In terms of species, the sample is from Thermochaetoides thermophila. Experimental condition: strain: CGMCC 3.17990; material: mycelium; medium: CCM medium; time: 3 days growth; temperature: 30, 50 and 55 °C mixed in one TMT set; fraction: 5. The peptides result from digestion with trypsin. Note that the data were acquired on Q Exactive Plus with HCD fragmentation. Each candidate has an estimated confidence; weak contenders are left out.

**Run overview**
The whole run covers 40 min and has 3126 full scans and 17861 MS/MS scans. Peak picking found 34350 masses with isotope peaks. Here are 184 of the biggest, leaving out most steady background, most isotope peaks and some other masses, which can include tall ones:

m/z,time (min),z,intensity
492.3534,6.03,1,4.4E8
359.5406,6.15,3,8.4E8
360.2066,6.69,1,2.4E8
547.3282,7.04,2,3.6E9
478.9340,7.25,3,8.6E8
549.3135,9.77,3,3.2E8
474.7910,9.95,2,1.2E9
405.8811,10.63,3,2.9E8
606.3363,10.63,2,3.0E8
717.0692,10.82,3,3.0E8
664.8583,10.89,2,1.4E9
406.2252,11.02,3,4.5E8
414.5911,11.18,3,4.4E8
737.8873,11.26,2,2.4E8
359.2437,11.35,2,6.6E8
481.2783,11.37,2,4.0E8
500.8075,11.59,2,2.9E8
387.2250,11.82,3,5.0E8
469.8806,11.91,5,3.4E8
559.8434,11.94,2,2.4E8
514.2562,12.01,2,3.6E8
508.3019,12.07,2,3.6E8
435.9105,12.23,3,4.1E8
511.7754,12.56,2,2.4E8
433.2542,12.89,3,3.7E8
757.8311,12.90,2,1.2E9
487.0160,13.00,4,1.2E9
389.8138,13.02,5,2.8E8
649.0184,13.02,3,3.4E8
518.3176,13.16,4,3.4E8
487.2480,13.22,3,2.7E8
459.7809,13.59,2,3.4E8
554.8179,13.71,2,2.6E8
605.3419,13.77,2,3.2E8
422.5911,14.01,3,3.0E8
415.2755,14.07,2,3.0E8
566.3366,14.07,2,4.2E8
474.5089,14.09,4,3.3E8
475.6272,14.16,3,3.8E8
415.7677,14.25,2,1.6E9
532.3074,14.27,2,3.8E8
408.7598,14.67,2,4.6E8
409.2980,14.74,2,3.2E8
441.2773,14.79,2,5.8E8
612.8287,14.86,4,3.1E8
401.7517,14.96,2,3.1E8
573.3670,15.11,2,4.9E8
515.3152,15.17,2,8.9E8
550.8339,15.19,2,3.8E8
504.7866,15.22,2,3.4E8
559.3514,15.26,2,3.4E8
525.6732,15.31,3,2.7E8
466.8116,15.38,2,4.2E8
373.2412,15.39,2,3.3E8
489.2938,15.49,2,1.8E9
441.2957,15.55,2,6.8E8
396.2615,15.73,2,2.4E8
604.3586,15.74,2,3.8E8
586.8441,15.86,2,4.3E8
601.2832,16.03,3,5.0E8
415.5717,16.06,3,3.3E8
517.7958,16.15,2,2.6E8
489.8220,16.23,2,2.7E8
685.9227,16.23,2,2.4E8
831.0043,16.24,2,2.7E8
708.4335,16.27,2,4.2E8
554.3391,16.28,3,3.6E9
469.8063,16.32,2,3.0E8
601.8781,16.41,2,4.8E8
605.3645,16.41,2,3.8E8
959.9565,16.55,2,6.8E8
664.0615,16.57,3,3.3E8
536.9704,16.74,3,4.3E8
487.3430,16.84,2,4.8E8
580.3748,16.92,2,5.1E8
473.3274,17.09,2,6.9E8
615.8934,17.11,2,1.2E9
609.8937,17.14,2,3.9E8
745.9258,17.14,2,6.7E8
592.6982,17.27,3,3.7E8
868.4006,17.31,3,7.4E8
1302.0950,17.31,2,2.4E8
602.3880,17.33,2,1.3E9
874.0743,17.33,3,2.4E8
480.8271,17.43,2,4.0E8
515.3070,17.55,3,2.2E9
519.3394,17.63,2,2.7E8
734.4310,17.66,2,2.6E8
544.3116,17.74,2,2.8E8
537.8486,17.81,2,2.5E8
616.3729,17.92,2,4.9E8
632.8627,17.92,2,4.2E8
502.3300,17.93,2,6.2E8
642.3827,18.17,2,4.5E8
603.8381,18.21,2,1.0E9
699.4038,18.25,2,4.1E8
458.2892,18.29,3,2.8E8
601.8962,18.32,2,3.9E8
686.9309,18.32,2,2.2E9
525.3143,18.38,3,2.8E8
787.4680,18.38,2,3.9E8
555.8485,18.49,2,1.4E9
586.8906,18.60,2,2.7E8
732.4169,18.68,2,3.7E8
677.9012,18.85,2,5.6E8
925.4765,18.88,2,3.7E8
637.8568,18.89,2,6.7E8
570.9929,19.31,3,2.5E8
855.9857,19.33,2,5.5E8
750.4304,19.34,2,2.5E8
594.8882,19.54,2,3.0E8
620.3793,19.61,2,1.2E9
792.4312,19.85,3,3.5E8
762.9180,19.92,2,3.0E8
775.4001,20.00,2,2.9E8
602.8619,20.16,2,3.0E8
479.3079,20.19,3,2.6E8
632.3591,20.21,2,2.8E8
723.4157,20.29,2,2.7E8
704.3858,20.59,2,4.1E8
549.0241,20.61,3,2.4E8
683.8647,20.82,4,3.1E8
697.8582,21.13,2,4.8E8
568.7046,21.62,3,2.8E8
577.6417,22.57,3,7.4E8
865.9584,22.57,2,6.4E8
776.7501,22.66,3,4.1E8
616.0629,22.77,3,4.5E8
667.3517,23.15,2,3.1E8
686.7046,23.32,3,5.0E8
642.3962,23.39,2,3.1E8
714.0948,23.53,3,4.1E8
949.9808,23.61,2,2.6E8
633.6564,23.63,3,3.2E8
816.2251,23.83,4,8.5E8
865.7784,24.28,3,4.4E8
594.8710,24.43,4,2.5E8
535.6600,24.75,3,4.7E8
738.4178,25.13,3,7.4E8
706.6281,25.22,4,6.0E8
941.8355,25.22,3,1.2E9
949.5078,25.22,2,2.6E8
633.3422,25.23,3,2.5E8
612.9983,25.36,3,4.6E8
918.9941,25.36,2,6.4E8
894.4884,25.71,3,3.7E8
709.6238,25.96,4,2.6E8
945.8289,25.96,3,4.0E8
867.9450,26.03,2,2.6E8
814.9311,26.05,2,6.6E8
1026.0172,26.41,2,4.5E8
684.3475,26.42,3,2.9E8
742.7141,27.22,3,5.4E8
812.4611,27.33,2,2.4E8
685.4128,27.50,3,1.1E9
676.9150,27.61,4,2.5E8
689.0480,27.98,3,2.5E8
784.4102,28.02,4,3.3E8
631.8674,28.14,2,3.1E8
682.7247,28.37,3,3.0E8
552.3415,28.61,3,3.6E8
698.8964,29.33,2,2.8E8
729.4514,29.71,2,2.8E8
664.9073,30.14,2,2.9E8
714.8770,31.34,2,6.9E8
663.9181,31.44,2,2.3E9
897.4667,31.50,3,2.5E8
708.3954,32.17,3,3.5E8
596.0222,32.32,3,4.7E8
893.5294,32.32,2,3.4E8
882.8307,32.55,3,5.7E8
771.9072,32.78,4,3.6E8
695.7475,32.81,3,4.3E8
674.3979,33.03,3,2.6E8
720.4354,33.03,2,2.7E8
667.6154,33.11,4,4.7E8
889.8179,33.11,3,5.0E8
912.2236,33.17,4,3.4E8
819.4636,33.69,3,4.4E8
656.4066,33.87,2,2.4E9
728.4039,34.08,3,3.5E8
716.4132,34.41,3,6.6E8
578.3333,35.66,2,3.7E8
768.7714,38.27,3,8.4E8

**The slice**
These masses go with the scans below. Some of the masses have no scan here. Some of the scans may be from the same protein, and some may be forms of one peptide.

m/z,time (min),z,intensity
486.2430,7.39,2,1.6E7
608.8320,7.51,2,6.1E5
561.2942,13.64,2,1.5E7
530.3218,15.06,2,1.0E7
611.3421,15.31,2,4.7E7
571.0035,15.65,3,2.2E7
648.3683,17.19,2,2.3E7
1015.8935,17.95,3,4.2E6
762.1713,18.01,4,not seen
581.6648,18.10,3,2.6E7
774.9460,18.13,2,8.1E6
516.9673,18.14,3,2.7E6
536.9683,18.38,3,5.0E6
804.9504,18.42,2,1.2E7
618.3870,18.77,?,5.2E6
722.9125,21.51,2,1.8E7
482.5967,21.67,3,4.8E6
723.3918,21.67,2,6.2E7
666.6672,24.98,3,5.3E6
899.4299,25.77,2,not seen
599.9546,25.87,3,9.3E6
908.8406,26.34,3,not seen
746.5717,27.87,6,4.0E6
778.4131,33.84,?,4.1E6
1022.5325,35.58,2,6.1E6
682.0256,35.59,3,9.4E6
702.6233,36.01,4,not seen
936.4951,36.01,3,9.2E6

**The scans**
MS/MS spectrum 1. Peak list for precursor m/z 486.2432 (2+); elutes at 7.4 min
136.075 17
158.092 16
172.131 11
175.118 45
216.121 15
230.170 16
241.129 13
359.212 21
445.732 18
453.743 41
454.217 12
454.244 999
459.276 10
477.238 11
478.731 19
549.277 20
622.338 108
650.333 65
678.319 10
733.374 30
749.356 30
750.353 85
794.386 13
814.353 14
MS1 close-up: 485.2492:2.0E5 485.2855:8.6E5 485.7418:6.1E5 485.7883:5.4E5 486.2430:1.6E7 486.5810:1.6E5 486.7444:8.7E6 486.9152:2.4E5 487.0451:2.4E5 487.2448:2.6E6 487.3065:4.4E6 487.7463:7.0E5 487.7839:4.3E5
Assignments: nothing assigned
Interpretation: unknown

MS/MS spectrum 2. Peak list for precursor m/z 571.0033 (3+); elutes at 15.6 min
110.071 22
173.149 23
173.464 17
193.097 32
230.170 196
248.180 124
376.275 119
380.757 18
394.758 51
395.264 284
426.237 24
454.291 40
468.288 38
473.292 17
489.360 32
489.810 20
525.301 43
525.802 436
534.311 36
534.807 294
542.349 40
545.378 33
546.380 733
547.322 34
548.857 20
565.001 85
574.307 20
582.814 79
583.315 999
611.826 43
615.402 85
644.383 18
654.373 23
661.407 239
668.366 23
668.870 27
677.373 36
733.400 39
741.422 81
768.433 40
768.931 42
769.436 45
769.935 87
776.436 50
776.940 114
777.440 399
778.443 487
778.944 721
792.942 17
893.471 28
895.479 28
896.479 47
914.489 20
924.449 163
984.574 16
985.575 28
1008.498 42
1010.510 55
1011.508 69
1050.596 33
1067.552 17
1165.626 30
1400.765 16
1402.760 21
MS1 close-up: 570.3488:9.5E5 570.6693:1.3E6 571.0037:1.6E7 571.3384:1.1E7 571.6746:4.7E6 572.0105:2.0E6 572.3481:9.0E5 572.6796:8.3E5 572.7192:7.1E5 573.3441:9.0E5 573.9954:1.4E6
Assignments: 376.275 = y1 +K[+229.1629], 489.360 = y2 +L, 546.380 = y3 +G, 661.407 = y4 +N[+0.9840], 776.436 = y5 +D, 1067.552 = y8 +GSF, 394.758 = b4++, 468.288 = b5++ +F, 1050.596 = b6 +D, 525.802 = b6++, 1165.626 = b7 +N[+0.9840], 583.315 = b7++, 611.826 = b8++ +G, 668.366 = b9++ +L, 644.383 = y4-NH3, 574.307 = b7-H2O++, 565.001 = prec-H2O+++, 230.170 = cleaved tag, 668.870 = b9++ M+1
Interpretation: [+229.1629]-GK[+229.1629]GSFDN[+0.9840]GLK[+229.1629]
Confidence: firm, 99%
Other candidates: none close

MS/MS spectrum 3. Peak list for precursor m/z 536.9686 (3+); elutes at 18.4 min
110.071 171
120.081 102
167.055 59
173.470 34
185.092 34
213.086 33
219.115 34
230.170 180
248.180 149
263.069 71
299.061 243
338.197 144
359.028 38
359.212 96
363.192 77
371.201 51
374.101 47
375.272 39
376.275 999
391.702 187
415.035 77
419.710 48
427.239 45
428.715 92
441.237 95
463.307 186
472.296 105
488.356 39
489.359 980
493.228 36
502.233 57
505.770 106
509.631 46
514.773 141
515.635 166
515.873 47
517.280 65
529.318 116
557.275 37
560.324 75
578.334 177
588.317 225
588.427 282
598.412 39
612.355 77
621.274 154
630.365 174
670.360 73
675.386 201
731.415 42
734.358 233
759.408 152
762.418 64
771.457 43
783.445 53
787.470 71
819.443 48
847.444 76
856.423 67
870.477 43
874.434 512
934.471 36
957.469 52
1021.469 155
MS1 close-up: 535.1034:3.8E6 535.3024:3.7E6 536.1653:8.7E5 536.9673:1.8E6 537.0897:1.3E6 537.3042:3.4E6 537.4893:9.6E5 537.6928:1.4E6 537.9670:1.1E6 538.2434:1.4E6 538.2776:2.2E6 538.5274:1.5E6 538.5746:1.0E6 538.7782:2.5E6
Assignments: 376.275 = y1 +K[+229.1629], 489.359 = y2 +I, 588.427 = y3 +V, 359.212 = b1 +[+229.1629]-E, 472.296 = b2 +I, 529.318 = b3 +G, 630.365 = b4 +T, 759.408 = b5 +E, 874.434 = b6 +D, 1021.469 = b7 +M[+15.9949], 612.355 = b4-H2O, 856.423 = b6-H2O, 957.469 = b7-CH4SO, 731.415 = a5, 515.635 = prec-CH4SO+++, 263.069 = int. DM[+15.9949], 230.170 = cleaved tag
Interpretation: [+229.1629]-EIGTEDM[+15.9949]VIK[+229.1629]
Confidence: firm, 99%
Other candidates: none close

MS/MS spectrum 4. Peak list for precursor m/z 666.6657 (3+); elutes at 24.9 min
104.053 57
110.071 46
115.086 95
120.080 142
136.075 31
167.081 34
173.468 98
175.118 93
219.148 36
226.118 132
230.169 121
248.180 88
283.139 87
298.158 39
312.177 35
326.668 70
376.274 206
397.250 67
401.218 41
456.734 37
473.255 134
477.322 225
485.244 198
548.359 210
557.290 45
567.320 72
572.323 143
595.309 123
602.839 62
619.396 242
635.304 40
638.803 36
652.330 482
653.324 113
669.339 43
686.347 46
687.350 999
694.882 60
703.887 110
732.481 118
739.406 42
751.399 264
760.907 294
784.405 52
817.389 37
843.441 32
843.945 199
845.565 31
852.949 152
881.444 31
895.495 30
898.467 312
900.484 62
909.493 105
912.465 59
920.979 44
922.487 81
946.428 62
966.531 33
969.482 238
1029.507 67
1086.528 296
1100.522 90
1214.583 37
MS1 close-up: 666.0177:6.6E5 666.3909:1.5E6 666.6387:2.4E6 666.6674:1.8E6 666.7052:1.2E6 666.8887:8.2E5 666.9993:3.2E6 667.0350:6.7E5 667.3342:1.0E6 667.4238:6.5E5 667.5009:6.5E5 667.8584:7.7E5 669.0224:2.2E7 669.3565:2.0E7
Assignments: 175.118 = y1 +R, 312.177 = y2 +H, 595.309 = y4 +PW, 298.158 = y4++, 652.330 = y5 +G, 326.668 = y5++, 751.399 = y6 +V, 898.467 = y7 +F, 1029.507 = y8 +M, 1086.528 = y9 +G, 1214.583 = y10 +Q, 473.255 = b2 +[+229.1629]-NE, 572.323 = b3 +V, 687.350 = b4 +D, 784.405 = b5 +P, 912.465 = b6 +Q, 969.482 = b7 +G, 1100.522 = b8 +M, 635.304 = y5-NH3, 881.444 = y7-NH3, 669.339 = b4-H2O, 226.118 = int. PQ, 283.139 = int. PQG, 401.218 = int. FVGP, 104.053 = immonium M, 110.071 = immonium H, 120.080 = immonium F, 230.169 = cleaved tag
Interpretation: [+229.1629]-NEVDPQGMFVGPWHR
Confidence: firm, 99%
Other candidates: none close

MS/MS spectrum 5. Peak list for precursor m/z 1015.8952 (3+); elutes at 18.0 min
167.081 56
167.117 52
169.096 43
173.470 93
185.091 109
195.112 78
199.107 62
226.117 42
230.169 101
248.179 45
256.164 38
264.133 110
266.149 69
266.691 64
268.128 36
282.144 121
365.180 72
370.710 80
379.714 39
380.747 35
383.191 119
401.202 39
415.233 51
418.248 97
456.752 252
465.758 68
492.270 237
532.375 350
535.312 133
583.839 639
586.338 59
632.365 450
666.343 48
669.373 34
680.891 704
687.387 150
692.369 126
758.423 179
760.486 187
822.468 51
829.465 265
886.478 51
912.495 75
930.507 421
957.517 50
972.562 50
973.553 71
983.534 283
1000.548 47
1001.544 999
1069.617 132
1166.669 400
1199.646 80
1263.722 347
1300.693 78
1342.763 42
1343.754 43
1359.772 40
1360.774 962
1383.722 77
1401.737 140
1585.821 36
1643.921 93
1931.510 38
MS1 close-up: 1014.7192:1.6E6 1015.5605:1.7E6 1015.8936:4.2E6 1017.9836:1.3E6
Assignments: 532.375 = y2 +K[+229.1629]R, 266.691 = y2++, 760.486 = y4 +LD, 380.747 = y4++, 972.562 = y6 +PD, 1069.617 = y7 +P, 535.312 = y7++, 1166.669 = y8 +P, 583.839 = y8++, 1263.722 = y9 +P, 632.365 = y9++, 1360.774 = y10 +P, 680.891 = y10++, 1643.921 = y13 +PSV, 822.468 = y13++, 418.248 = b2 +[+229.1629]-ST, 586.338 = b4 +PA, 687.387 = b5 +T, 758.423 = b6 +A, 829.465 = b7 +A, 930.507 = b8 +T, 1001.544 = b9 +A, 1199.646 = b11 +PT, 1300.693 = b12 +T, 1401.737 = b13 +T, 1585.821 = b15 +PS, 1342.763 = y10-H2O, 1343.754 = y10-NH3, 669.373 = b5-H2O, 912.495 = b8-H2O, 983.534 = b9-H2O, 1383.722 = b13-H2O, 973.553 = a9, 167.081 = int. PS-H2O, 167.117 = int. PP-CO, 169.096 = int. PA, 185.091 = int. PS, 195.112 = int. PP, 199.107 = int. TP, 401.202 = int. PTTT, 230.169 = cleaved tag
Interpretation: [+229.1629]-STPATAATAPTTTPSVPPPPPDLDK[+229.1629]R isolated at M+1
Confidence: firm, 99%
Other candidates: none close

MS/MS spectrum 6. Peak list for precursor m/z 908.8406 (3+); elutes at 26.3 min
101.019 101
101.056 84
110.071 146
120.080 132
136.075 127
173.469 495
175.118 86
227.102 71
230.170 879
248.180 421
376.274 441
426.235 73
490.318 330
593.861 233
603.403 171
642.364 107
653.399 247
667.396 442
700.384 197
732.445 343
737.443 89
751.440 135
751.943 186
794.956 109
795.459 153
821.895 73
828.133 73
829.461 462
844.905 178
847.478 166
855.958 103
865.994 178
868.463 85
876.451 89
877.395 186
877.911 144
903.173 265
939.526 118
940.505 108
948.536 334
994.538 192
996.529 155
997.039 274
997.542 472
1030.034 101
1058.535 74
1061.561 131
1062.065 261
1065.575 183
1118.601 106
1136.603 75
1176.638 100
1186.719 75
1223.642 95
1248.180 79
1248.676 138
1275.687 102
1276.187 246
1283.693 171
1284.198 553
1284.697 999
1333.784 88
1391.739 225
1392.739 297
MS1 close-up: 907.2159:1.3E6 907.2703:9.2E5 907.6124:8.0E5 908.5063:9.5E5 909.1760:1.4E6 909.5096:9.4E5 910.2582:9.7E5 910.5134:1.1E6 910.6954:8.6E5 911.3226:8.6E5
Assignments: 376.274 = y1 +K[+229.1629], 490.318 = y2 +N, 603.403 = y3 +I, 732.445 = y4 +E, 847.478 = y5 +D, 994.538 = y6 +F, 1065.575 = y7 +A, 1136.603 = y8 +A, 1223.642 = y9 +S, 1391.739 = y11 +PA, 948.536 = y13++ +K[+229.1629]F, 828.133 = y16+++ +K[+229.1629]ND, 829.461 = b5, 1186.719 = b6 +K[+229.1629], 593.861 = b6++, 1333.784 = b7 +F, 667.396 = b7++, 751.440 = b9++ +PA, 794.956 = b10++ +S, 865.994 = b12++ +AA, 939.526 = b13++ +F, 997.039 = b14++ +D, 1061.561 = b15++ +E, 1118.601 = y8-H2O, 997.542 = y14-NH3++, 903.173 = prec-NH3+++, 120.080 = immonium F, 230.170 = cleaved tag, 751.943 = b9++ M+1, 795.459 = b10++ M+1, 1062.065 = b15++ M+1, 1392.739 = y11 M+1
Interpretation: [+42.0106]-SLK[+229.1629]NDK[+229.1629]FPASAAFDEINK[+229.1629]
Confidence: firm, 99%
Other candidates: none close

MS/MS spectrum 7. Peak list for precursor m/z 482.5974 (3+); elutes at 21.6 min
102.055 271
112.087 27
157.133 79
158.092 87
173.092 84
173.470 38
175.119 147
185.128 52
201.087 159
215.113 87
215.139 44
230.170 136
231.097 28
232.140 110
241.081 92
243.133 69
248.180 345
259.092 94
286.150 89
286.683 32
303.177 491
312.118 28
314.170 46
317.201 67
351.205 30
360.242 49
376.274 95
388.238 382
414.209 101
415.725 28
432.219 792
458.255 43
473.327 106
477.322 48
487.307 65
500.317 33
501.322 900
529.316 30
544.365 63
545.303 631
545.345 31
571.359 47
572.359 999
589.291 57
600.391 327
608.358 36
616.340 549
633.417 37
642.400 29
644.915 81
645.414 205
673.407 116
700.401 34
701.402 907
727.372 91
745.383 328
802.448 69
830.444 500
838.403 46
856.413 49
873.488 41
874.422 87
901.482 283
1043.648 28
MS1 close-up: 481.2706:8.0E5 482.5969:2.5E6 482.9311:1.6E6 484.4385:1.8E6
Assignments: 175.119 = y1 +R, 232.140 = y2 +G, 303.177 = y3 +A, 432.219 = y4 +E, 545.303 = y5 +L, 616.340 = y6 +A, 745.383 = y7 +E, 874.422 = y8 +E, 317.201 = b1 +[+229.1629]-S, 388.238 = b2 +A, 501.322 = b3 +L, 572.359 = b4 +A, 701.402 = b5 +E, 830.444 = b6 +E, 901.482 = b7 +A, 158.092 = y1-NH3, 215.113 = y2-NH3, 286.150 = y3-NH3, 414.209 = y4-H2O, 727.372 = y7-H2O, 856.413 = y8-H2O, 360.242 = a2, 473.327 = a3, 544.365 = a4, 673.407 = a5, 802.448 = a6, 873.488 = a7, 157.133 = int. AL-CO, 173.092 = int. AE-CO, 185.128 = int. AL, 201.087 = int. AE, 215.139 = int. LE-CO, 231.097 = int. EE-CO, 241.081 = int. EE-H2O, 243.133 = int. LE, 259.092 = int. EE, 314.170 = int. LAE, 102.055 = immonium E, 112.087 = immonium R-NH3, 230.170 = cleaved tag
Interpretation: [+229.1629]-SALAEEALEAGR
Confidence: firm, 99%
Other candidates: none close

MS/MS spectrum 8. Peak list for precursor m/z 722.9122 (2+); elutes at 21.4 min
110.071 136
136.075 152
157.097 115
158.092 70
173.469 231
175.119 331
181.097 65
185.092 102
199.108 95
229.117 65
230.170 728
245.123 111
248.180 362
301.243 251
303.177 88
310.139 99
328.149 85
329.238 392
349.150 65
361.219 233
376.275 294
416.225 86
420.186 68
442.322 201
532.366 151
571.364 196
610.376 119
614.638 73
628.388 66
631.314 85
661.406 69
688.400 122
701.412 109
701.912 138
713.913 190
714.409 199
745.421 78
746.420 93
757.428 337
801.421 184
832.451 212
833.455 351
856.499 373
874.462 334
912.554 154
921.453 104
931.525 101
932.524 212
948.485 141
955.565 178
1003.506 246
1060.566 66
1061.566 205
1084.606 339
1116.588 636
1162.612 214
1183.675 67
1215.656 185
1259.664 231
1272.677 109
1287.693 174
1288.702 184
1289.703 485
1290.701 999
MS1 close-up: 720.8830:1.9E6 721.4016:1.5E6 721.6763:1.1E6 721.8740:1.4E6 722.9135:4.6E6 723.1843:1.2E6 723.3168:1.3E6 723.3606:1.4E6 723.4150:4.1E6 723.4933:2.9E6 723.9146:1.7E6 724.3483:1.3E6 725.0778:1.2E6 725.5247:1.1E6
Assignments: 175.119 = y1 +R, 361.219 = y3 +VS, 688.400 = y6 +VVE, 874.462 = y8 +GE, 1003.506 = y9 +E, 1116.588 = y10 +L, 329.238 = b1 +[+229.1629]-V, 442.322 = b2 +L, 571.364 = b3 +E, 628.388 = b4 +G, 757.428 = b5 +E, 856.499 = b6 +V, 955.565 = b7 +V, 1084.606 = b8 +E, 1183.675 = b9 +V, 158.092 = y1-NH3, 245.123 = y2-NH3, 610.376 = b4-H2O, 301.243 = a1, 713.913 = prec-H2O++, 230.170 = cleaved tag, 714.409 = prec-H2O++ M+1
Interpretation: [+229.1629]-VLEGEVVEVSR
Confidence: firm, 99%
Other candidates: none close

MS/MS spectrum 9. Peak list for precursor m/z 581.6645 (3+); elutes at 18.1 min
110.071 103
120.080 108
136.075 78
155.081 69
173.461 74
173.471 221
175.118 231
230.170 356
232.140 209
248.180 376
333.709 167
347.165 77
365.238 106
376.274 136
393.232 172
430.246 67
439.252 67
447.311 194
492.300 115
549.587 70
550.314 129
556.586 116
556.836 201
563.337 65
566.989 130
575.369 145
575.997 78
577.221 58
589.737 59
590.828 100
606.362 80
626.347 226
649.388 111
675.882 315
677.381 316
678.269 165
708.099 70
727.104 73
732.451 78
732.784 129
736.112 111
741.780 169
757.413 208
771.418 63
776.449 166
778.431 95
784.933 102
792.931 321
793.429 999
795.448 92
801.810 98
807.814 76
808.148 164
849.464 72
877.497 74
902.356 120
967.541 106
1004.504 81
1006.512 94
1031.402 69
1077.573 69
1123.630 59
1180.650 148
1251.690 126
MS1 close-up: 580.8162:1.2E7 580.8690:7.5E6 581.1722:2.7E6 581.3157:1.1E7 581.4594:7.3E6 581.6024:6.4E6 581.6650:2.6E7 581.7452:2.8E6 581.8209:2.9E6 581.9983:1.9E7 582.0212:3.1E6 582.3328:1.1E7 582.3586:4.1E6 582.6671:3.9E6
Assignments: nothing assigned
Interpretation: no peptide assigned

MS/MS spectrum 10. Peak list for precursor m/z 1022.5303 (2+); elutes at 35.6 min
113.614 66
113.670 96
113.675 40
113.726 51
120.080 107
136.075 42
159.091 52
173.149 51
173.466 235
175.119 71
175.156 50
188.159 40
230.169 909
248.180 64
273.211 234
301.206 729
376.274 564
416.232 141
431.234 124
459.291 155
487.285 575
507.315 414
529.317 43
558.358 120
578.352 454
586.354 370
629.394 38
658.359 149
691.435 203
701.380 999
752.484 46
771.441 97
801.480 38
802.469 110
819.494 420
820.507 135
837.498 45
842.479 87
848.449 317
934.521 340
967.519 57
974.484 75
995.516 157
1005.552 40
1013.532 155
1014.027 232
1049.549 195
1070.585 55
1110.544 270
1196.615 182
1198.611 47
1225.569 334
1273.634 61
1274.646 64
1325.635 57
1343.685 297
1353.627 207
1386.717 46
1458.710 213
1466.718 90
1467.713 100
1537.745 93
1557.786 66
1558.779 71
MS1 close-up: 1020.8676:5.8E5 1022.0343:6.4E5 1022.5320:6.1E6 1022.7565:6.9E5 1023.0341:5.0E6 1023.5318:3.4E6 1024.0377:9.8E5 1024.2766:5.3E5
Assignments: 376.274 = y1 +K[+229.1629], 507.315 = y2 +M, 578.352 = y3 +A, 691.435 = y4 +L, 819.494 = y5 +Q, 934.521 = y6 +D, 1049.549 = y7 +D, 1196.615 = y8 +F, 1343.685 = y9 +F, 1458.710 = y10 +D, 1557.786 = y11 +V, 301.206 = b1 +[+229.1629]-A, 487.285 = b2 +W, 586.354 = b3 +V, 701.380 = b4 +D, 848.449 = b5 +F, 995.516 = b6 +F, 1110.544 = b7 +D, 1225.569 = b8 +D, 1353.627 = b9 +Q, 1466.718 = b10 +L, 1537.745 = b11 +A, 802.469 = y5-NH3, 273.211 = a1, 459.291 = a2, 558.358 = a3, 967.519 = a6, 1325.635 = a9, 1013.532 = prec-H2O++, 1014.027 = prec-NH3++, 120.080 = immonium F, 159.091 = immonium W, 230.169 = cleaved tag, 1467.713 = b10 M+1, 1558.779 = y11 M+1
Interpretation: [+229.1629]-AWVDFFDDQLAMK[+229.1629]
Confidence: firm, 99%
Other candidates: none close

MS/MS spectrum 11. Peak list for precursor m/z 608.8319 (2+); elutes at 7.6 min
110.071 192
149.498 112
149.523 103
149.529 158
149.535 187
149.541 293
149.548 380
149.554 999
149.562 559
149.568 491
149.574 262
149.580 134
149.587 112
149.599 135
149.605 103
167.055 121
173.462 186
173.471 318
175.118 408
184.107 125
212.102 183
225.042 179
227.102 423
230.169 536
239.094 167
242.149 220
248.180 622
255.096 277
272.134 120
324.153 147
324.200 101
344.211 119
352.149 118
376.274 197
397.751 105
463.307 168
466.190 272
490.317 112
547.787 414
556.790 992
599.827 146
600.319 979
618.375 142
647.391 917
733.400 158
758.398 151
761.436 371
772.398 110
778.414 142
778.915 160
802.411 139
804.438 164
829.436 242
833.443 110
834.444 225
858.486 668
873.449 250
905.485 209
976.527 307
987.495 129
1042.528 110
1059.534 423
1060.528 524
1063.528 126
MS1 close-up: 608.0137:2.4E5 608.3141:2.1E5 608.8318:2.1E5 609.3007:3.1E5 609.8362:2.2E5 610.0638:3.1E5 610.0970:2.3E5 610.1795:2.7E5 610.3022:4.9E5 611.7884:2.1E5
Assignments: 175.118 = y1 +R, 802.411 = y8, 873.449 = y9 +A, 344.211 = b1 +[+229.1629]-N, 600.319 = b4 +ANA, 758.398 = b6 +AS, 829.436 = b7 +A, 1042.528 = b9 +VN, 272.134 = y2-NH3, 599.827 = prec-H2O++, 230.169 = cleaved tag
Interpretation: [+229.1629]-NANAASAVNR
Confidence: firm, 99%
Other candidates: none close

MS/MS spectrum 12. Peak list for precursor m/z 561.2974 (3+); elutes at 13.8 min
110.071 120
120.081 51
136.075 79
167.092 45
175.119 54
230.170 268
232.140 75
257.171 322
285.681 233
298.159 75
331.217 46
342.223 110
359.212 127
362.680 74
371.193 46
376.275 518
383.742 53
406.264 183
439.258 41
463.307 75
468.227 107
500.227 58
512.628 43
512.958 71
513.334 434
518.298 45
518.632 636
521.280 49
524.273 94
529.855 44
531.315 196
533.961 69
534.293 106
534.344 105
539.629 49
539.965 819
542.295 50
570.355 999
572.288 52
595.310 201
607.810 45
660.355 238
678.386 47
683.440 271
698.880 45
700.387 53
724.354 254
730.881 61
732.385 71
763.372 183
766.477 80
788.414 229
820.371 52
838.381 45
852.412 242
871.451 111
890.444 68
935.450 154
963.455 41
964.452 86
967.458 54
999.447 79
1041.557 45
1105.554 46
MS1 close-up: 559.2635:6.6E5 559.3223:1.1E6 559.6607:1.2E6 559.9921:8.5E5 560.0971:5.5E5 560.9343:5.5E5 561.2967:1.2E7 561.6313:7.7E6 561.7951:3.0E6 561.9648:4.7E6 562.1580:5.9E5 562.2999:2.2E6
Assignments: 376.275 = y1 +K[+229.1629], 513.334 = y2 +H, 257.171 = y2++, 570.355 = y3 +G, 285.681 = y3++, 683.440 = y4 +I, 342.223 = y4++, 524.273 = b2 +[+229.1629]-M[+15.9949]F, 595.310 = b3 +A, 724.354 = b4 +E, 852.412 = b5 +Q, 999.447 = b6 +M[+15.9949], 766.477 = y5-CH4SO, 531.315 = b3-CH4SO, 660.355 = b4-CH4SO, 788.414 = b5-CH4SO, 935.450 = b6-CH4SO, 1105.554 = b8-CH4SO, 539.965 = prec-CH4SO+++, 110.071 = immonium H, 120.081 = immonium F, 230.170 = cleaved tag
Interpretation: [+229.1629]-M[+15.9949]FAEQM[+15.9949]IGHK[+229.1629]
Confidence: firm, 99%
Other candidates: none close

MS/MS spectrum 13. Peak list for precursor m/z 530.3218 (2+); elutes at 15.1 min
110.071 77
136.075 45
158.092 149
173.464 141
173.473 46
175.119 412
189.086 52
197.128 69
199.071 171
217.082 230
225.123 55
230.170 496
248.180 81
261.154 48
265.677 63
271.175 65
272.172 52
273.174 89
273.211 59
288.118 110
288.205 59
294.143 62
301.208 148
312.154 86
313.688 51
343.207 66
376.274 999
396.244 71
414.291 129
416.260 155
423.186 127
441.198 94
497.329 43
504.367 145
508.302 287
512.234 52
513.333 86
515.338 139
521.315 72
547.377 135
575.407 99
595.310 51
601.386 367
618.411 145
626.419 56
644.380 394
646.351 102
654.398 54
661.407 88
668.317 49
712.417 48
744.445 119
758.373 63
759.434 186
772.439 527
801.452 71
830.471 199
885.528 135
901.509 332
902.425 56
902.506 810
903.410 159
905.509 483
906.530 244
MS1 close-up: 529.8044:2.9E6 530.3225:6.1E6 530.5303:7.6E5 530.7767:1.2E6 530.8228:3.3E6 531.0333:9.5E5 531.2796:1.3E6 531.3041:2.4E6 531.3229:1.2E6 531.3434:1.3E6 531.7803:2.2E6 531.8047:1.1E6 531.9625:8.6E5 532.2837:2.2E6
Assignments: 175.119 = y1 +R, 288.205 = y2 +L, 416.260 = y3 +Q, 646.351 = y5 +TE, 759.434 = y6 +L, 301.208 = b1 +[+229.1629]-A, 414.291 = b2 +L, 515.338 = b3 +T, 644.380 = b4 +E, 772.439 = b5 +Q, 885.528 = b6 +L, 158.092 = y1-NH3, 271.175 = y2-NH3, 497.329 = b3-H2O, 273.211 = a1, 744.445 = a5, 521.315 = prec-H2O++, 230.170 = cleaved tag
Interpretation: [+229.1629]-ALTEQLR
Confidence: firm, 99%
Other candidates: none close

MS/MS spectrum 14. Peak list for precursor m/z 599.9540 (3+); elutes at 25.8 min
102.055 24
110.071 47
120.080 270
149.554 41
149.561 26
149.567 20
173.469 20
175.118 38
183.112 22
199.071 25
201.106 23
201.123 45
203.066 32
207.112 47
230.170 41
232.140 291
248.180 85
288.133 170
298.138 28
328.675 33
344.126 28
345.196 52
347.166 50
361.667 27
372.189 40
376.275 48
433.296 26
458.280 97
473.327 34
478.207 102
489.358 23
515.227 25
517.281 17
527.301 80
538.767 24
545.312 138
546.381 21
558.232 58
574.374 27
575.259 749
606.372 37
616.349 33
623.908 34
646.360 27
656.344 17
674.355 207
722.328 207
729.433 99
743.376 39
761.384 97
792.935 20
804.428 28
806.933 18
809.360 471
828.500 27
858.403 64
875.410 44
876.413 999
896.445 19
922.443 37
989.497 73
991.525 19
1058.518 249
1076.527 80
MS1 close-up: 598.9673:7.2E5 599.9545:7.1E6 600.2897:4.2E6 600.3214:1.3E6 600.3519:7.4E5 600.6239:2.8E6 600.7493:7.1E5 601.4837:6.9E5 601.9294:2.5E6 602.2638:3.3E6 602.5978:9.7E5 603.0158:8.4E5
Assignments: 175.118 = y1 +R, 232.140 = y2 +G, 347.166 = y3 +D, 478.207 = y4 +M, 575.259 = y5 +P, 288.133 = y5++, 722.328 = y6 +F, 361.667 = y6++, 809.360 = y7 +S, 922.443 = y8 +I, 345.196 = b1 +[+229.1629]-D, 458.280 = b2 +L, 545.312 = b3 +S, 674.355 = b4 +E, 761.384 = b5 +S, 876.413 = b6 +D, 989.497 = b7 +I, 1076.527 = b8 +S, 558.232 = y5-NH3, 527.301 = b3-H2O, 656.344 = b4-H2O, 743.376 = b5-H2O, 858.403 = b6-H2O, 1058.518 = b8-H2O, 646.360 = a4, 183.112 = int. LS-H2O, 201.123 = int. LS, 203.066 = int. SD, 344.126 = int. PMD, 102.055 = immonium E, 120.080 = immonium F, 230.170 = cleaved tag
Interpretation: [+229.1629]-DLSESDISFPMDGR
Confidence: firm, 99%
Other candidates: none close

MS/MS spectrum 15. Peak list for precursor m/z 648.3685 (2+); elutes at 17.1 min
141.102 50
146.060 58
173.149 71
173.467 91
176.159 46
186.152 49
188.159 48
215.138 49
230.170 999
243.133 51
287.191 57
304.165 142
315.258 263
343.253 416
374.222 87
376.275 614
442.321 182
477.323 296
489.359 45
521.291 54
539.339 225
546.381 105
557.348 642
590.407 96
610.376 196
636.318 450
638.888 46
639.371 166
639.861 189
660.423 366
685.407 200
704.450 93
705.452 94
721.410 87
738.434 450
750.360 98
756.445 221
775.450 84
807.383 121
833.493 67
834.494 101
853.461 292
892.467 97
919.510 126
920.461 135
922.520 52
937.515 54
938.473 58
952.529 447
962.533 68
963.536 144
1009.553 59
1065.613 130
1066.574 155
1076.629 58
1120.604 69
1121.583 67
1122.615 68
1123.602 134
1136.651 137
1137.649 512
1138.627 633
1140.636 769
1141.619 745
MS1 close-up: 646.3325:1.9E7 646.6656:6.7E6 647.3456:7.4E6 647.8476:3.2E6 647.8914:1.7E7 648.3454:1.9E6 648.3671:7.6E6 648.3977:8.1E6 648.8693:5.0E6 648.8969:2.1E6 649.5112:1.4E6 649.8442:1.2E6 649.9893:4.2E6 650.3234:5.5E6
Compared with scan 2, this peptide measures about 415.27 Da lighter. The peaks in common include that scan's y1, y2 and y3. Moved by the same mass: that scan's b7 to 750.360 (b5 here).
Assignments: 376.275 = y1 +K[+229.1629], 489.359 = y2 +L, 546.381 = y3 +G, 660.423 = y4 +N, 775.450 = y5 +D, 922.520 = y6 +F, 1009.553 = y7 +S, 287.191 = b1 +[+229.1629]-G, 374.222 = b2 +S, 521.291 = b3 +F, 636.318 = b4 +D, 750.360 = b5 +N, 807.383 = b6 +G, 920.461 = b7 +L, 892.467 = a7, 639.371 = prec-H2O++, 639.861 = prec-NH3++, 230.170 = cleaved tag
Interpretation: [+229.1629]-GSFDNGLK[+229.1629]
Confidence: firm, 99%
Other candidates: none close
Apparently also in the isolation window: [+229.1629]-IVDQAYK[+229.1629] (2+, m/z 647.89): 442.321 = b2, 539.339 = y2, 557.348 = b3, 610.376 = y3, 685.407 = b4, 738.434 = y4, 756.445 = b5, 853.461 = y5, 919.510 = b6, 952.529 = y6

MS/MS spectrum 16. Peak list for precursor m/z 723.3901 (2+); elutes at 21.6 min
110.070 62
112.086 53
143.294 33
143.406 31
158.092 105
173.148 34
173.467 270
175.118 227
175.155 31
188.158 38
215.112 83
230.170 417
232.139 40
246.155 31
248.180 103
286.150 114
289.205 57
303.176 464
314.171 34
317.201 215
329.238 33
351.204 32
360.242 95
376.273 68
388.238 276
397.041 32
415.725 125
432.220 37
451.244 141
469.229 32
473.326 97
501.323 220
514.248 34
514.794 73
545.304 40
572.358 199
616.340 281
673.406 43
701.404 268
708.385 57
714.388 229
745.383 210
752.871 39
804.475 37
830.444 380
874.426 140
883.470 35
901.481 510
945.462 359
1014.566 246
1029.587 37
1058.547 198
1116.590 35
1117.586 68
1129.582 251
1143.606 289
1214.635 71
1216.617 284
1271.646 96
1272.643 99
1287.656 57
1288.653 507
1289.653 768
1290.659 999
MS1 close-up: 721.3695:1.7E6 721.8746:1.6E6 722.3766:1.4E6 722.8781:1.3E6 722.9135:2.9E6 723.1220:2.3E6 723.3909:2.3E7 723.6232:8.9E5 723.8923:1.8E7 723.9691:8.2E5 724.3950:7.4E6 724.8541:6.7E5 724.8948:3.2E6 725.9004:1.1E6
The same neutral mass as scan 7, at another charge and at about the same time. The peaks in common include that scan's y1, y2, y3, y4, y5, y6, y7 and y8.
Assignments: 175.118 = y1 +R, 232.139 = y2 +G, 303.176 = y3 +A, 432.220 = y4 +E, 545.304 = y5 +L, 616.340 = y6 +A, 745.383 = y7 +E, 874.426 = y8 +E, 945.462 = y9 +A, 1058.547 = y10 +L, 1129.582 = y11 +A, 317.201 = b1 +[+229.1629]-S, 388.238 = b2 +A, 501.323 = b3 +L, 572.358 = b4 +A, 701.404 = b5 +E, 830.444 = b6 +E, 901.481 = b7 +A, 1014.566 = b8 +L, 1143.606 = b9 +E, 1214.635 = b10 +A, 158.092 = y1-NH3, 215.112 = y2-NH3, 286.150 = y3-NH3, 883.470 = b7-H2O, 289.205 = a1, 360.242 = a2, 473.326 = a3, 673.406 = a5, 714.388 = prec-H2O++, 314.171 = int. LAE, 112.086 = immonium R-NH3, 230.170 = cleaved tag
Interpretation: [+229.1629]-SALAEEALEAGR
Confidence: firm, 99%
Other candidates: none close

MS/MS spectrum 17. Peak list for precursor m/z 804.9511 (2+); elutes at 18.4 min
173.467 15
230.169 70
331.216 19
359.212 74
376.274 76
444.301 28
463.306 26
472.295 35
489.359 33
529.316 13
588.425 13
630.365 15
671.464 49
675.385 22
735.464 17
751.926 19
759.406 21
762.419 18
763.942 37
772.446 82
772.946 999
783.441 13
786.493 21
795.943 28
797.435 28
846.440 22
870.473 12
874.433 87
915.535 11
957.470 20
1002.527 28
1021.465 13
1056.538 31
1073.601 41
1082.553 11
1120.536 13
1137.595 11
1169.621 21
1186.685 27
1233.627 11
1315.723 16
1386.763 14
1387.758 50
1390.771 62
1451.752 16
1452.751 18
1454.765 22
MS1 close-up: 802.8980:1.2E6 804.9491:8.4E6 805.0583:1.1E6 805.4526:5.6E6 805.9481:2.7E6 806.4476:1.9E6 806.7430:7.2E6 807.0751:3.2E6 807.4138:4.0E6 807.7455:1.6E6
Same neutral mass as scan 3, in a different charge state and at about the same time. The peaks in common include scan 3's b3, b4, b5, b6, b7, y1, y2 and y3.
Assignments: 376.274 = y1 +K[+229.1629], 489.359 = y2 +I, 588.425 = y3 +V, 735.464 = y4 +M[+15.9949], 1137.595 = y8, 359.212 = b1 +[+229.1629]-E, 472.295 = b2 +I, 529.316 = b3 +G, 630.365 = b4 +T, 759.406 = b5 +E, 874.433 = b6 +D, 1021.465 = b7 +M[+15.9949], 1120.536 = b8 +V, 1233.627 = b9 +I, 671.464 = y4-CH4SO, 786.493 = y5-CH4SO, 915.535 = y6-CH4SO, 1073.601 = y8-CH4SO, 1186.685 = y9-CH4SO, 957.470 = b7-CH4SO, 1056.538 = b8-CH4SO, 1169.621 = b9-CH4SO, 331.216 = a1, 444.301 = a2, 846.440 = a6, 772.946 = prec-CH4SO++, 795.943 = prec-H2O++, 230.169 = cleaved tag
Interpretation: [+229.1629]-EIGTEDM[+15.9949]VIK[+229.1629]
Confidence: firm, 99%
Other candidates: none close

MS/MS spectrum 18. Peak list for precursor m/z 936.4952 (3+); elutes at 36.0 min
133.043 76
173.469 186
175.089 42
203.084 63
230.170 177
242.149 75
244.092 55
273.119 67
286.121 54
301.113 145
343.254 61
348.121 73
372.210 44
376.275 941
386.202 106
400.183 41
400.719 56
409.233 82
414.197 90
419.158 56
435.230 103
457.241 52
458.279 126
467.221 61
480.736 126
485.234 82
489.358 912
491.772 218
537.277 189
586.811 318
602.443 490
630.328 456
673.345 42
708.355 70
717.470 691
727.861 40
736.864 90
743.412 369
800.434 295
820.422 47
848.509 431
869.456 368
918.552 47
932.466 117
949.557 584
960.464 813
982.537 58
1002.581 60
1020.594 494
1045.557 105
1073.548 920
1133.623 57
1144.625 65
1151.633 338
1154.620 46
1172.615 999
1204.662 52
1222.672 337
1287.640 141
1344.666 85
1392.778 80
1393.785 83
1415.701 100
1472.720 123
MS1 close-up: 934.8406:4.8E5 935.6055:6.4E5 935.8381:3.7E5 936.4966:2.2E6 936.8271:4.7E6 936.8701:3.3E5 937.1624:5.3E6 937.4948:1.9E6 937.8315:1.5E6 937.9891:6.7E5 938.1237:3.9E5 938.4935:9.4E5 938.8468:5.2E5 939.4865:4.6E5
Assignments: 376.275 = y1 +K[+229.1629], 489.358 = y2 +I, 602.443 = y3 +I, 717.470 = y4 +D, 848.509 = y5 +M, 949.557 = y6 +T, 1020.594 = y7 +A, 1151.633 = y8 +M, 1222.672 = y9 +A, 1392.778 = y11 +GL, 343.254 = b1 +[+229.1629]-L, 458.279 = b2 +D, 630.328 = b4 +GD, 743.412 = b5 +I, 800.434 = b6 +G, 960.464 = b7 +C[+57.0215], 1073.548 = b8 +L, 1172.615 = b9 +V, 1287.640 = b10 +N[+0.9840], 1344.666 = b11 +G, 1415.701 = b12 +A, 1472.720 = b13 +G, 1002.581 = y7-H2O, 1133.623 = y8-H2O, 1204.662 = y9-H2O, 932.466 = a7, 1045.557 = a8, 1144.625 = a9, 175.089 = int. AM-CO, 203.084 = int. AM, 242.149 = int. AGL, 244.092 = int. N[+0.9840]GA, 301.113 = int. N[+0.9840]GAG, 348.121 = int. TMD, 419.158 = int. ATMD, 133.043 = immonium C(cam), 230.170 = cleaved tag, 1393.785 = y11 M+1
Interpretation: [+229.1629]-LDGDIGC[+57.0215]LVN[+0.9840]GAGLAMATMDIIK[+229.1629]
Confidence: firm, 99%
Other candidates: none close

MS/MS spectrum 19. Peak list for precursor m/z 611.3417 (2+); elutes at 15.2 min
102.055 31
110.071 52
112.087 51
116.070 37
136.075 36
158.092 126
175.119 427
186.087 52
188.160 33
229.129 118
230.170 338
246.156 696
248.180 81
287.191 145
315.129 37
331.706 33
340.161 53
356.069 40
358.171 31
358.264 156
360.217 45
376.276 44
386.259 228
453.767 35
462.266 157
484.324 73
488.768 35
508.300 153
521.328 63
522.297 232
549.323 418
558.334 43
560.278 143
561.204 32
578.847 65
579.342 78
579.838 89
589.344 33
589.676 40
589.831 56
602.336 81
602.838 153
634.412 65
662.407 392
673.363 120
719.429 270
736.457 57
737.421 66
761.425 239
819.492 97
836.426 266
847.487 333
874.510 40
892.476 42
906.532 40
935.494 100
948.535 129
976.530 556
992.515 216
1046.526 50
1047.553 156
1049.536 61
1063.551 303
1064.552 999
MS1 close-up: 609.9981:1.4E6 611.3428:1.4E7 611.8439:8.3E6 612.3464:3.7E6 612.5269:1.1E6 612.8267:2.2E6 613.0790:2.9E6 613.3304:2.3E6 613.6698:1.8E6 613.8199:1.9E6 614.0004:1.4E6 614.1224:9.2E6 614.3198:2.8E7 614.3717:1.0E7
Assignments: 175.119 = y1 +R, 246.156 = y2 +A, 560.278 = y5 +GQE, 673.363 = y6 +L, 836.426 = y7 +Y, 935.494 = y8 +V, 287.191 = b1 +[+229.1629]-G, 386.259 = b2 +V, 549.323 = b3 +Y, 662.407 = b4 +L, 719.429 = b5 +G, 847.487 = b6 +Q, 976.530 = b7 +E, 158.092 = y1-NH3, 229.129 = y2-NH3, 358.171 = y3-NH3, 358.264 = a2, 521.328 = a3, 634.412 = a4, 819.492 = a6, 948.535 = a7, 602.336 = prec-H2O++, 186.087 = int. GQ, 315.129 = int. GQE, 102.055 = immonium E, 112.087 = immonium R-NH3, 136.075 = immonium Y, 230.170 = cleaved tag
Interpretation: [+229.1629]-GVYLGQEAR
Confidence: firm, 99%
Other candidates: none close

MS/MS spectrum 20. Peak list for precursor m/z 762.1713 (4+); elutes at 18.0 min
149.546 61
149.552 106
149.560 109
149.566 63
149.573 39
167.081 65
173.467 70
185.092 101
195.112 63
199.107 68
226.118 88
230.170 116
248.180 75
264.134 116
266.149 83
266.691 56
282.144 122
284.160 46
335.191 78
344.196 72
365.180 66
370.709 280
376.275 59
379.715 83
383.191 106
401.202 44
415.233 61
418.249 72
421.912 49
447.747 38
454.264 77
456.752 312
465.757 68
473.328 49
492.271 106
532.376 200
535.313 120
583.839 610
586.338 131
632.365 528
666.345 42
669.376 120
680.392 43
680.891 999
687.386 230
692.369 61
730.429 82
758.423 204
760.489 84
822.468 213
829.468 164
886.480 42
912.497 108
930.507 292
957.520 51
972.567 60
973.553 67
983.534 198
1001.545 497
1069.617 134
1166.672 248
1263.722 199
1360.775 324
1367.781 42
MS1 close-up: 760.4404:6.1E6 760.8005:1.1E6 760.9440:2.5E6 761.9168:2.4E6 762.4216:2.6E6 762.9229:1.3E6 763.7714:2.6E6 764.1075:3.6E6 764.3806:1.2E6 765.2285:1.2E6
Assignments: 532.376 = y2 +K[+229.1629]R, 266.691 = y2++, 760.489 = y4 +LD, 972.567 = y6 +PD, 1069.617 = y7 +P, 535.313 = y7++, 1166.672 = y8 +P, 583.839 = y8++, 1263.722 = y9 +P, 632.365 = y9++, 421.912 = y9+++, 1360.775 = y10 +P, 680.891 = y10++, 454.264 = y10+++, 730.429 = y11++ +V, 822.468 = y13++ +PS, 418.249 = b2 +[+229.1629]-ST, 586.338 = b4 +PA, 687.386 = b5 +T, 758.423 = b6 +A, 930.507 = b8 +AT, 1001.545 = b9 +A, 669.376 = b5-H2O, 912.497 = b8-H2O, 983.534 = b9-H2O, 973.553 = a9, 167.081 = int. PS-H2O, 185.092 = int. PS, 195.112 = int. PP, 199.107 = int. TP, 266.149 = int. PSV-H2O, 284.160 = int. PSV, 401.202 = int. PTTT, 230.170 = cleaved tag
Interpretation: [+229.1629]-STPATAATAPTTTPSVPPPPPDLDK[+229.1629]R isolated at M+1
Confidence: firm, 99%
Other candidates: none close

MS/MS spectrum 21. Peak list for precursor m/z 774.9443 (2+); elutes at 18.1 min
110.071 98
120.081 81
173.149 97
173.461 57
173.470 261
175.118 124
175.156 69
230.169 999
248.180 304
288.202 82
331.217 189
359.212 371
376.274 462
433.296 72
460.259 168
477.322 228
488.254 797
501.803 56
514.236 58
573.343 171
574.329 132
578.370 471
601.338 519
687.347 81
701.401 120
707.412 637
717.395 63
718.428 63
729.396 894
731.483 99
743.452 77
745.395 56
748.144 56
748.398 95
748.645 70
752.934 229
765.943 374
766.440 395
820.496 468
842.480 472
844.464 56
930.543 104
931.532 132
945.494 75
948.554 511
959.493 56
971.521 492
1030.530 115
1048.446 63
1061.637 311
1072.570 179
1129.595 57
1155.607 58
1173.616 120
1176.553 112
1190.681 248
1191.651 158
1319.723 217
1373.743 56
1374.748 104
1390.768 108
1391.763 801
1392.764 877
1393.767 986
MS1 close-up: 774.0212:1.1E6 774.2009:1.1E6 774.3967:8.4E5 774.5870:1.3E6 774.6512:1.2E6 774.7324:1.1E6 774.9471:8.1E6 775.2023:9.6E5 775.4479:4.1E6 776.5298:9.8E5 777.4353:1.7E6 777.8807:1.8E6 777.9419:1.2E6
Assignments: 376.274 = y1 +K[+229.1629], 477.322 = y2 +T, 578.370 = y3 +T, 707.412 = y4 +E, 820.496 = y5 +I, 948.554 = y6 +Q, 1061.637 = y7 +I, 1190.681 = y8 +E, 359.212 = b1 +[+229.1629]-E, 488.254 = b2 +E, 601.338 = b3 +I, 729.396 = b4 +Q, 842.480 = b5 +I, 971.521 = b6 +E, 1072.570 = b7 +T, 1173.616 = b8 +T, 930.543 = y6-H2O, 931.532 = y6-NH3, 1155.607 = b8-H2O, 331.217 = a1, 460.259 = a2, 573.343 = a3, 701.401 = a4, 765.943 = prec-H2O++, 766.440 = prec-NH3++, 230.169 = cleaved tag
Interpretation: [+229.1629]-EEIQIETTK[+229.1629]
Confidence: firm, 99%
Other candidates: none close

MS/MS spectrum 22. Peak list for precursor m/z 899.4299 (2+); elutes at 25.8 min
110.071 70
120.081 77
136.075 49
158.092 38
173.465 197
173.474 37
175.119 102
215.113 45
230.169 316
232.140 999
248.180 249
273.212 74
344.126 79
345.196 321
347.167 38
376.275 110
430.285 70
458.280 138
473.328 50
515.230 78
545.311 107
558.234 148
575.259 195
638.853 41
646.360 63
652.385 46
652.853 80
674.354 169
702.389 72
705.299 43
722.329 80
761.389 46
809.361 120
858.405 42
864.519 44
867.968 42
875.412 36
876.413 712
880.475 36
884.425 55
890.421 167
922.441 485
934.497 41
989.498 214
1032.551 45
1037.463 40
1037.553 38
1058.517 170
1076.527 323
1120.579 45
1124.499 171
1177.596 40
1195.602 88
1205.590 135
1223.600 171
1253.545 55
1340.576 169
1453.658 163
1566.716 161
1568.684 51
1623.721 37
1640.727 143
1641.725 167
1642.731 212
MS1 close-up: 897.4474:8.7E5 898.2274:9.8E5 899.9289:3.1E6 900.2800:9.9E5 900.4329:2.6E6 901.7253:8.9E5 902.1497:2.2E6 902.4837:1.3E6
The same neutral mass as scan 14, in a different charge state and at about the same time. Recurring here: that scan's b8, y1, y2, y3, y5, y6, y7 and y8.
Assignments: 175.119 = y1 +R, 232.140 = y2 +G, 347.167 = y3 +D, 575.259 = y5 +PM, 722.329 = y6 +F, 809.361 = y7 +S, 922.441 = y8 +I, 1037.463 = y9 +D, 1124.499 = y10 +S, 1253.545 = y11 +E, 1340.576 = y12 +S, 1453.658 = y13 +L, 345.196 = b1 +[+229.1629]-D, 458.280 = b2 +L, 545.311 = b3 +S, 674.354 = b4 +E, 761.389 = b5 +S, 876.413 = b6 +D, 989.498 = b7 +I, 1076.527 = b8 +S, 1223.600 = b9 +F, 1566.716 = b12 +PMD, 158.092 = y1-NH3, 215.113 = y2-NH3, 558.234 = y5-NH3, 705.299 = y6-NH3, 858.405 = b6-H2O, 1058.517 = b8-H2O, 1205.590 = b9-H2O, 430.285 = a2, 646.360 = a4, 1195.602 = a9, 890.421 = prec-H2O++, 344.126 = int. PMD, 120.081 = immonium F, 230.169 = cleaved tag
Interpretation: [+229.1629]-DLSESDISFPMDGR
Confidence: firm, 99%
Other candidates: none close

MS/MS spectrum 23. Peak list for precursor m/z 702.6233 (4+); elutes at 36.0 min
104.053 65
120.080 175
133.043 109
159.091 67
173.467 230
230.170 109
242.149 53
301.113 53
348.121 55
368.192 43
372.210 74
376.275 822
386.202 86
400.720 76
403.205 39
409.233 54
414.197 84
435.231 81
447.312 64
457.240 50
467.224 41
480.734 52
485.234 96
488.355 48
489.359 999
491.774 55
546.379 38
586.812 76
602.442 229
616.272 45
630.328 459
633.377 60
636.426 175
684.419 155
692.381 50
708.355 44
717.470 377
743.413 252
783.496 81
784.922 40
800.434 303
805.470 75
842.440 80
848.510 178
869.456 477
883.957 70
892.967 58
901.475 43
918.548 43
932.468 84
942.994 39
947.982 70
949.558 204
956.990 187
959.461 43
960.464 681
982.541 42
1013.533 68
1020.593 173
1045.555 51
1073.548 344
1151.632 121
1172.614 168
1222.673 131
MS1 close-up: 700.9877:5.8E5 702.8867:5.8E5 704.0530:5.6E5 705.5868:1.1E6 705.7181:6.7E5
The same neutral mass as scan 18, in a different charge state and at about the same time. The peaks in common include that scan's y2, y3, y4, y5, y6, y7, y8 and y9.
Assignments: 376.275 = y1 +K[+229.1629], 489.359 = y2 +I, 602.442 = y3 +I, 717.470 = y4 +D, 848.510 = y5 +M, 949.558 = y6 +T, 1020.593 = y7 +A, 1151.632 = y8 +M, 1222.673 = y9 +A, 630.328 = b4, 743.413 = b5 +I, 800.434 = b6 +G, 960.464 = b7 +C[+57.0215], 1073.548 = b8 +L, 1172.614 = b9 +V, 932.468 = a7, 1045.555 = a8, 242.149 = int. AGL, 301.113 = int. N[+0.9840]GAG, 348.121 = int. TMD, 104.053 = immonium M, 133.043 = immonium C(cam), 230.170 = cleaved tag
Interpretation: [+229.1629]-LDGDIGC[+57.0215]LVN[+0.9840]GAGLAMATMDIIK[+229.1629]
Confidence: good, 90%
Other candidates: none close

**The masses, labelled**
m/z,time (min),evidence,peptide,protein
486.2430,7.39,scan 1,unlabelled,-
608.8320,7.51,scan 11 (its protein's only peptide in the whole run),[+229.1629]-NANAASAVNR,PHD-type domain-containing protein (G0SHA8) (rests on one peptide)
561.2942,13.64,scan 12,[+229.1629]-M[+15.9949]FAEQM[+15.9949]IGHK[+229.1629],"Succinate--CoA ligase [ADP-forming] subunit beta, mitochondrial (G0RY46)"
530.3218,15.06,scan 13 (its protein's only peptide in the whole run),[+229.1629]-ALTEQLR,Uncharacterized protein (G0SCU6) (rests on one peptide)
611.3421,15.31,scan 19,[+229.1629]-GVYLGQEAR,Beta-glucosidase cel3A (G0SG40)
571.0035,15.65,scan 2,[+229.1629]-GK[+229.1629]GSFDN[+0.9840]GLK[+229.1629],"Succinate--CoA ligase [ADP-forming] subunit beta, mitochondrial (G0RY46)"
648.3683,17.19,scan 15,[+229.1629]-GSFDNGLK[+229.1629],"Succinate--CoA ligase [ADP-forming] subunit beta, mitochondrial (G0RY46)"
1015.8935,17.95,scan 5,[+229.1629]-STPATAATAPTTTPSVPPPPPDLDK[+229.1629]R isolated at M+1,CLU1
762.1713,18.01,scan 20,[+229.1629]-STPATAATAPTTTPSVPPPPPDLDK[+229.1629]R isolated at M+1,CLU1
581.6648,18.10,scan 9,unlabelled,-
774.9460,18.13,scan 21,[+229.1629]-EEIQIETTK[+229.1629],CLU1
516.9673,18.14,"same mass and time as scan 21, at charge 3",[+229.1629]-EEIQIETTK[+229.1629],CLU1
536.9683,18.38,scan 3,[+229.1629]-EIGTEDM[+15.9949]VIK[+229.1629],"Succinate--CoA ligase [ADP-forming] subunit beta, mitochondrial (G0RY46)"
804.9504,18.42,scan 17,[+229.1629]-EIGTEDM[+15.9949]VIK[+229.1629],"Succinate--CoA ligase [ADP-forming] subunit beta, mitochondrial (G0RY46)"
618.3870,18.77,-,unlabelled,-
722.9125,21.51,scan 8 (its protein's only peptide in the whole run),[+229.1629]-VLEGEVVEVSR,Uncharacterized protein (G0S371) (rests on one peptide)
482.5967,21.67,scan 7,[+229.1629]-SALAEEALEAGR,CLU1
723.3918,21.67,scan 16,[+229.1629]-SALAEEALEAGR,CLU1
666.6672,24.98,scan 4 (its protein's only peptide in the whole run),[+229.1629]-NEVDPQGMFVGPWHR,"D-arabinono-1,4-lactone oxidase (G0S1N8) (rests on one peptide)"
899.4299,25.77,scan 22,[+229.1629]-DLSESDISFPMDGR,CLU1
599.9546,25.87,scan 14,[+229.1629]-DLSESDISFPMDGR,CLU1
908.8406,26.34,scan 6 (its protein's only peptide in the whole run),[+42.0106]-SLK[+229.1629]NDK[+229.1629]FPASAAFDEINK[+229.1629],Putative lipid transfer protein (G0SDP8) (rests on one peptide)
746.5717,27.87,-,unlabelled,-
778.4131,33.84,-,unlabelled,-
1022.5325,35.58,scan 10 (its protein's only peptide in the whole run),[+229.1629]-AWVDFFDDQLAMK[+229.1629],MGS207 protein (G0RZI5) (rests on one peptide)
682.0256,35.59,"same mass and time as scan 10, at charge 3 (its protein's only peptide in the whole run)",[+229.1629]-AWVDFFDDQLAMK[+229.1629],MGS207 protein (G0RZI5) (rests on one peptide)
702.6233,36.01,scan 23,[+229.1629]-LDGDIGC[+57.0215]LVN[+0.9840]GAGLAMATMDIIK[+229.1629],"Succinate--CoA ligase [ADP-forming] subunit beta, mitochondrial (G0RY46)"
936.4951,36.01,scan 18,[+229.1629]-LDGDIGC[+57.0215]LVN[+0.9840]GAGLAMATMDIIK[+229.1629],"Succinate--CoA ligase [ADP-forming] subunit beta, mitochondrial (G0RY46)"

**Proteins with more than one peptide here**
- Scans 2, 3, 12, 15, 17, 18 and 23: 5 peptides of Succinate--CoA ligase [ADP-forming] subunit beta, mitochondrial (CTHT_0005390, G0RY46, Chaetomium thermophilum). These scans cover residues 516-525, 534-543, 557-566 and 741-763 of its 890 residues.
- Scans 5, 7, 14, 16, 20, 21 and 22: 4 peptides of Clustered mitochondria protein homolog (CLU1, G0S6Y4, Chaetomium thermophilum). These scans cover residues 709-722, 832-840, 952-963 and 1203-1228 of its 1276 residues.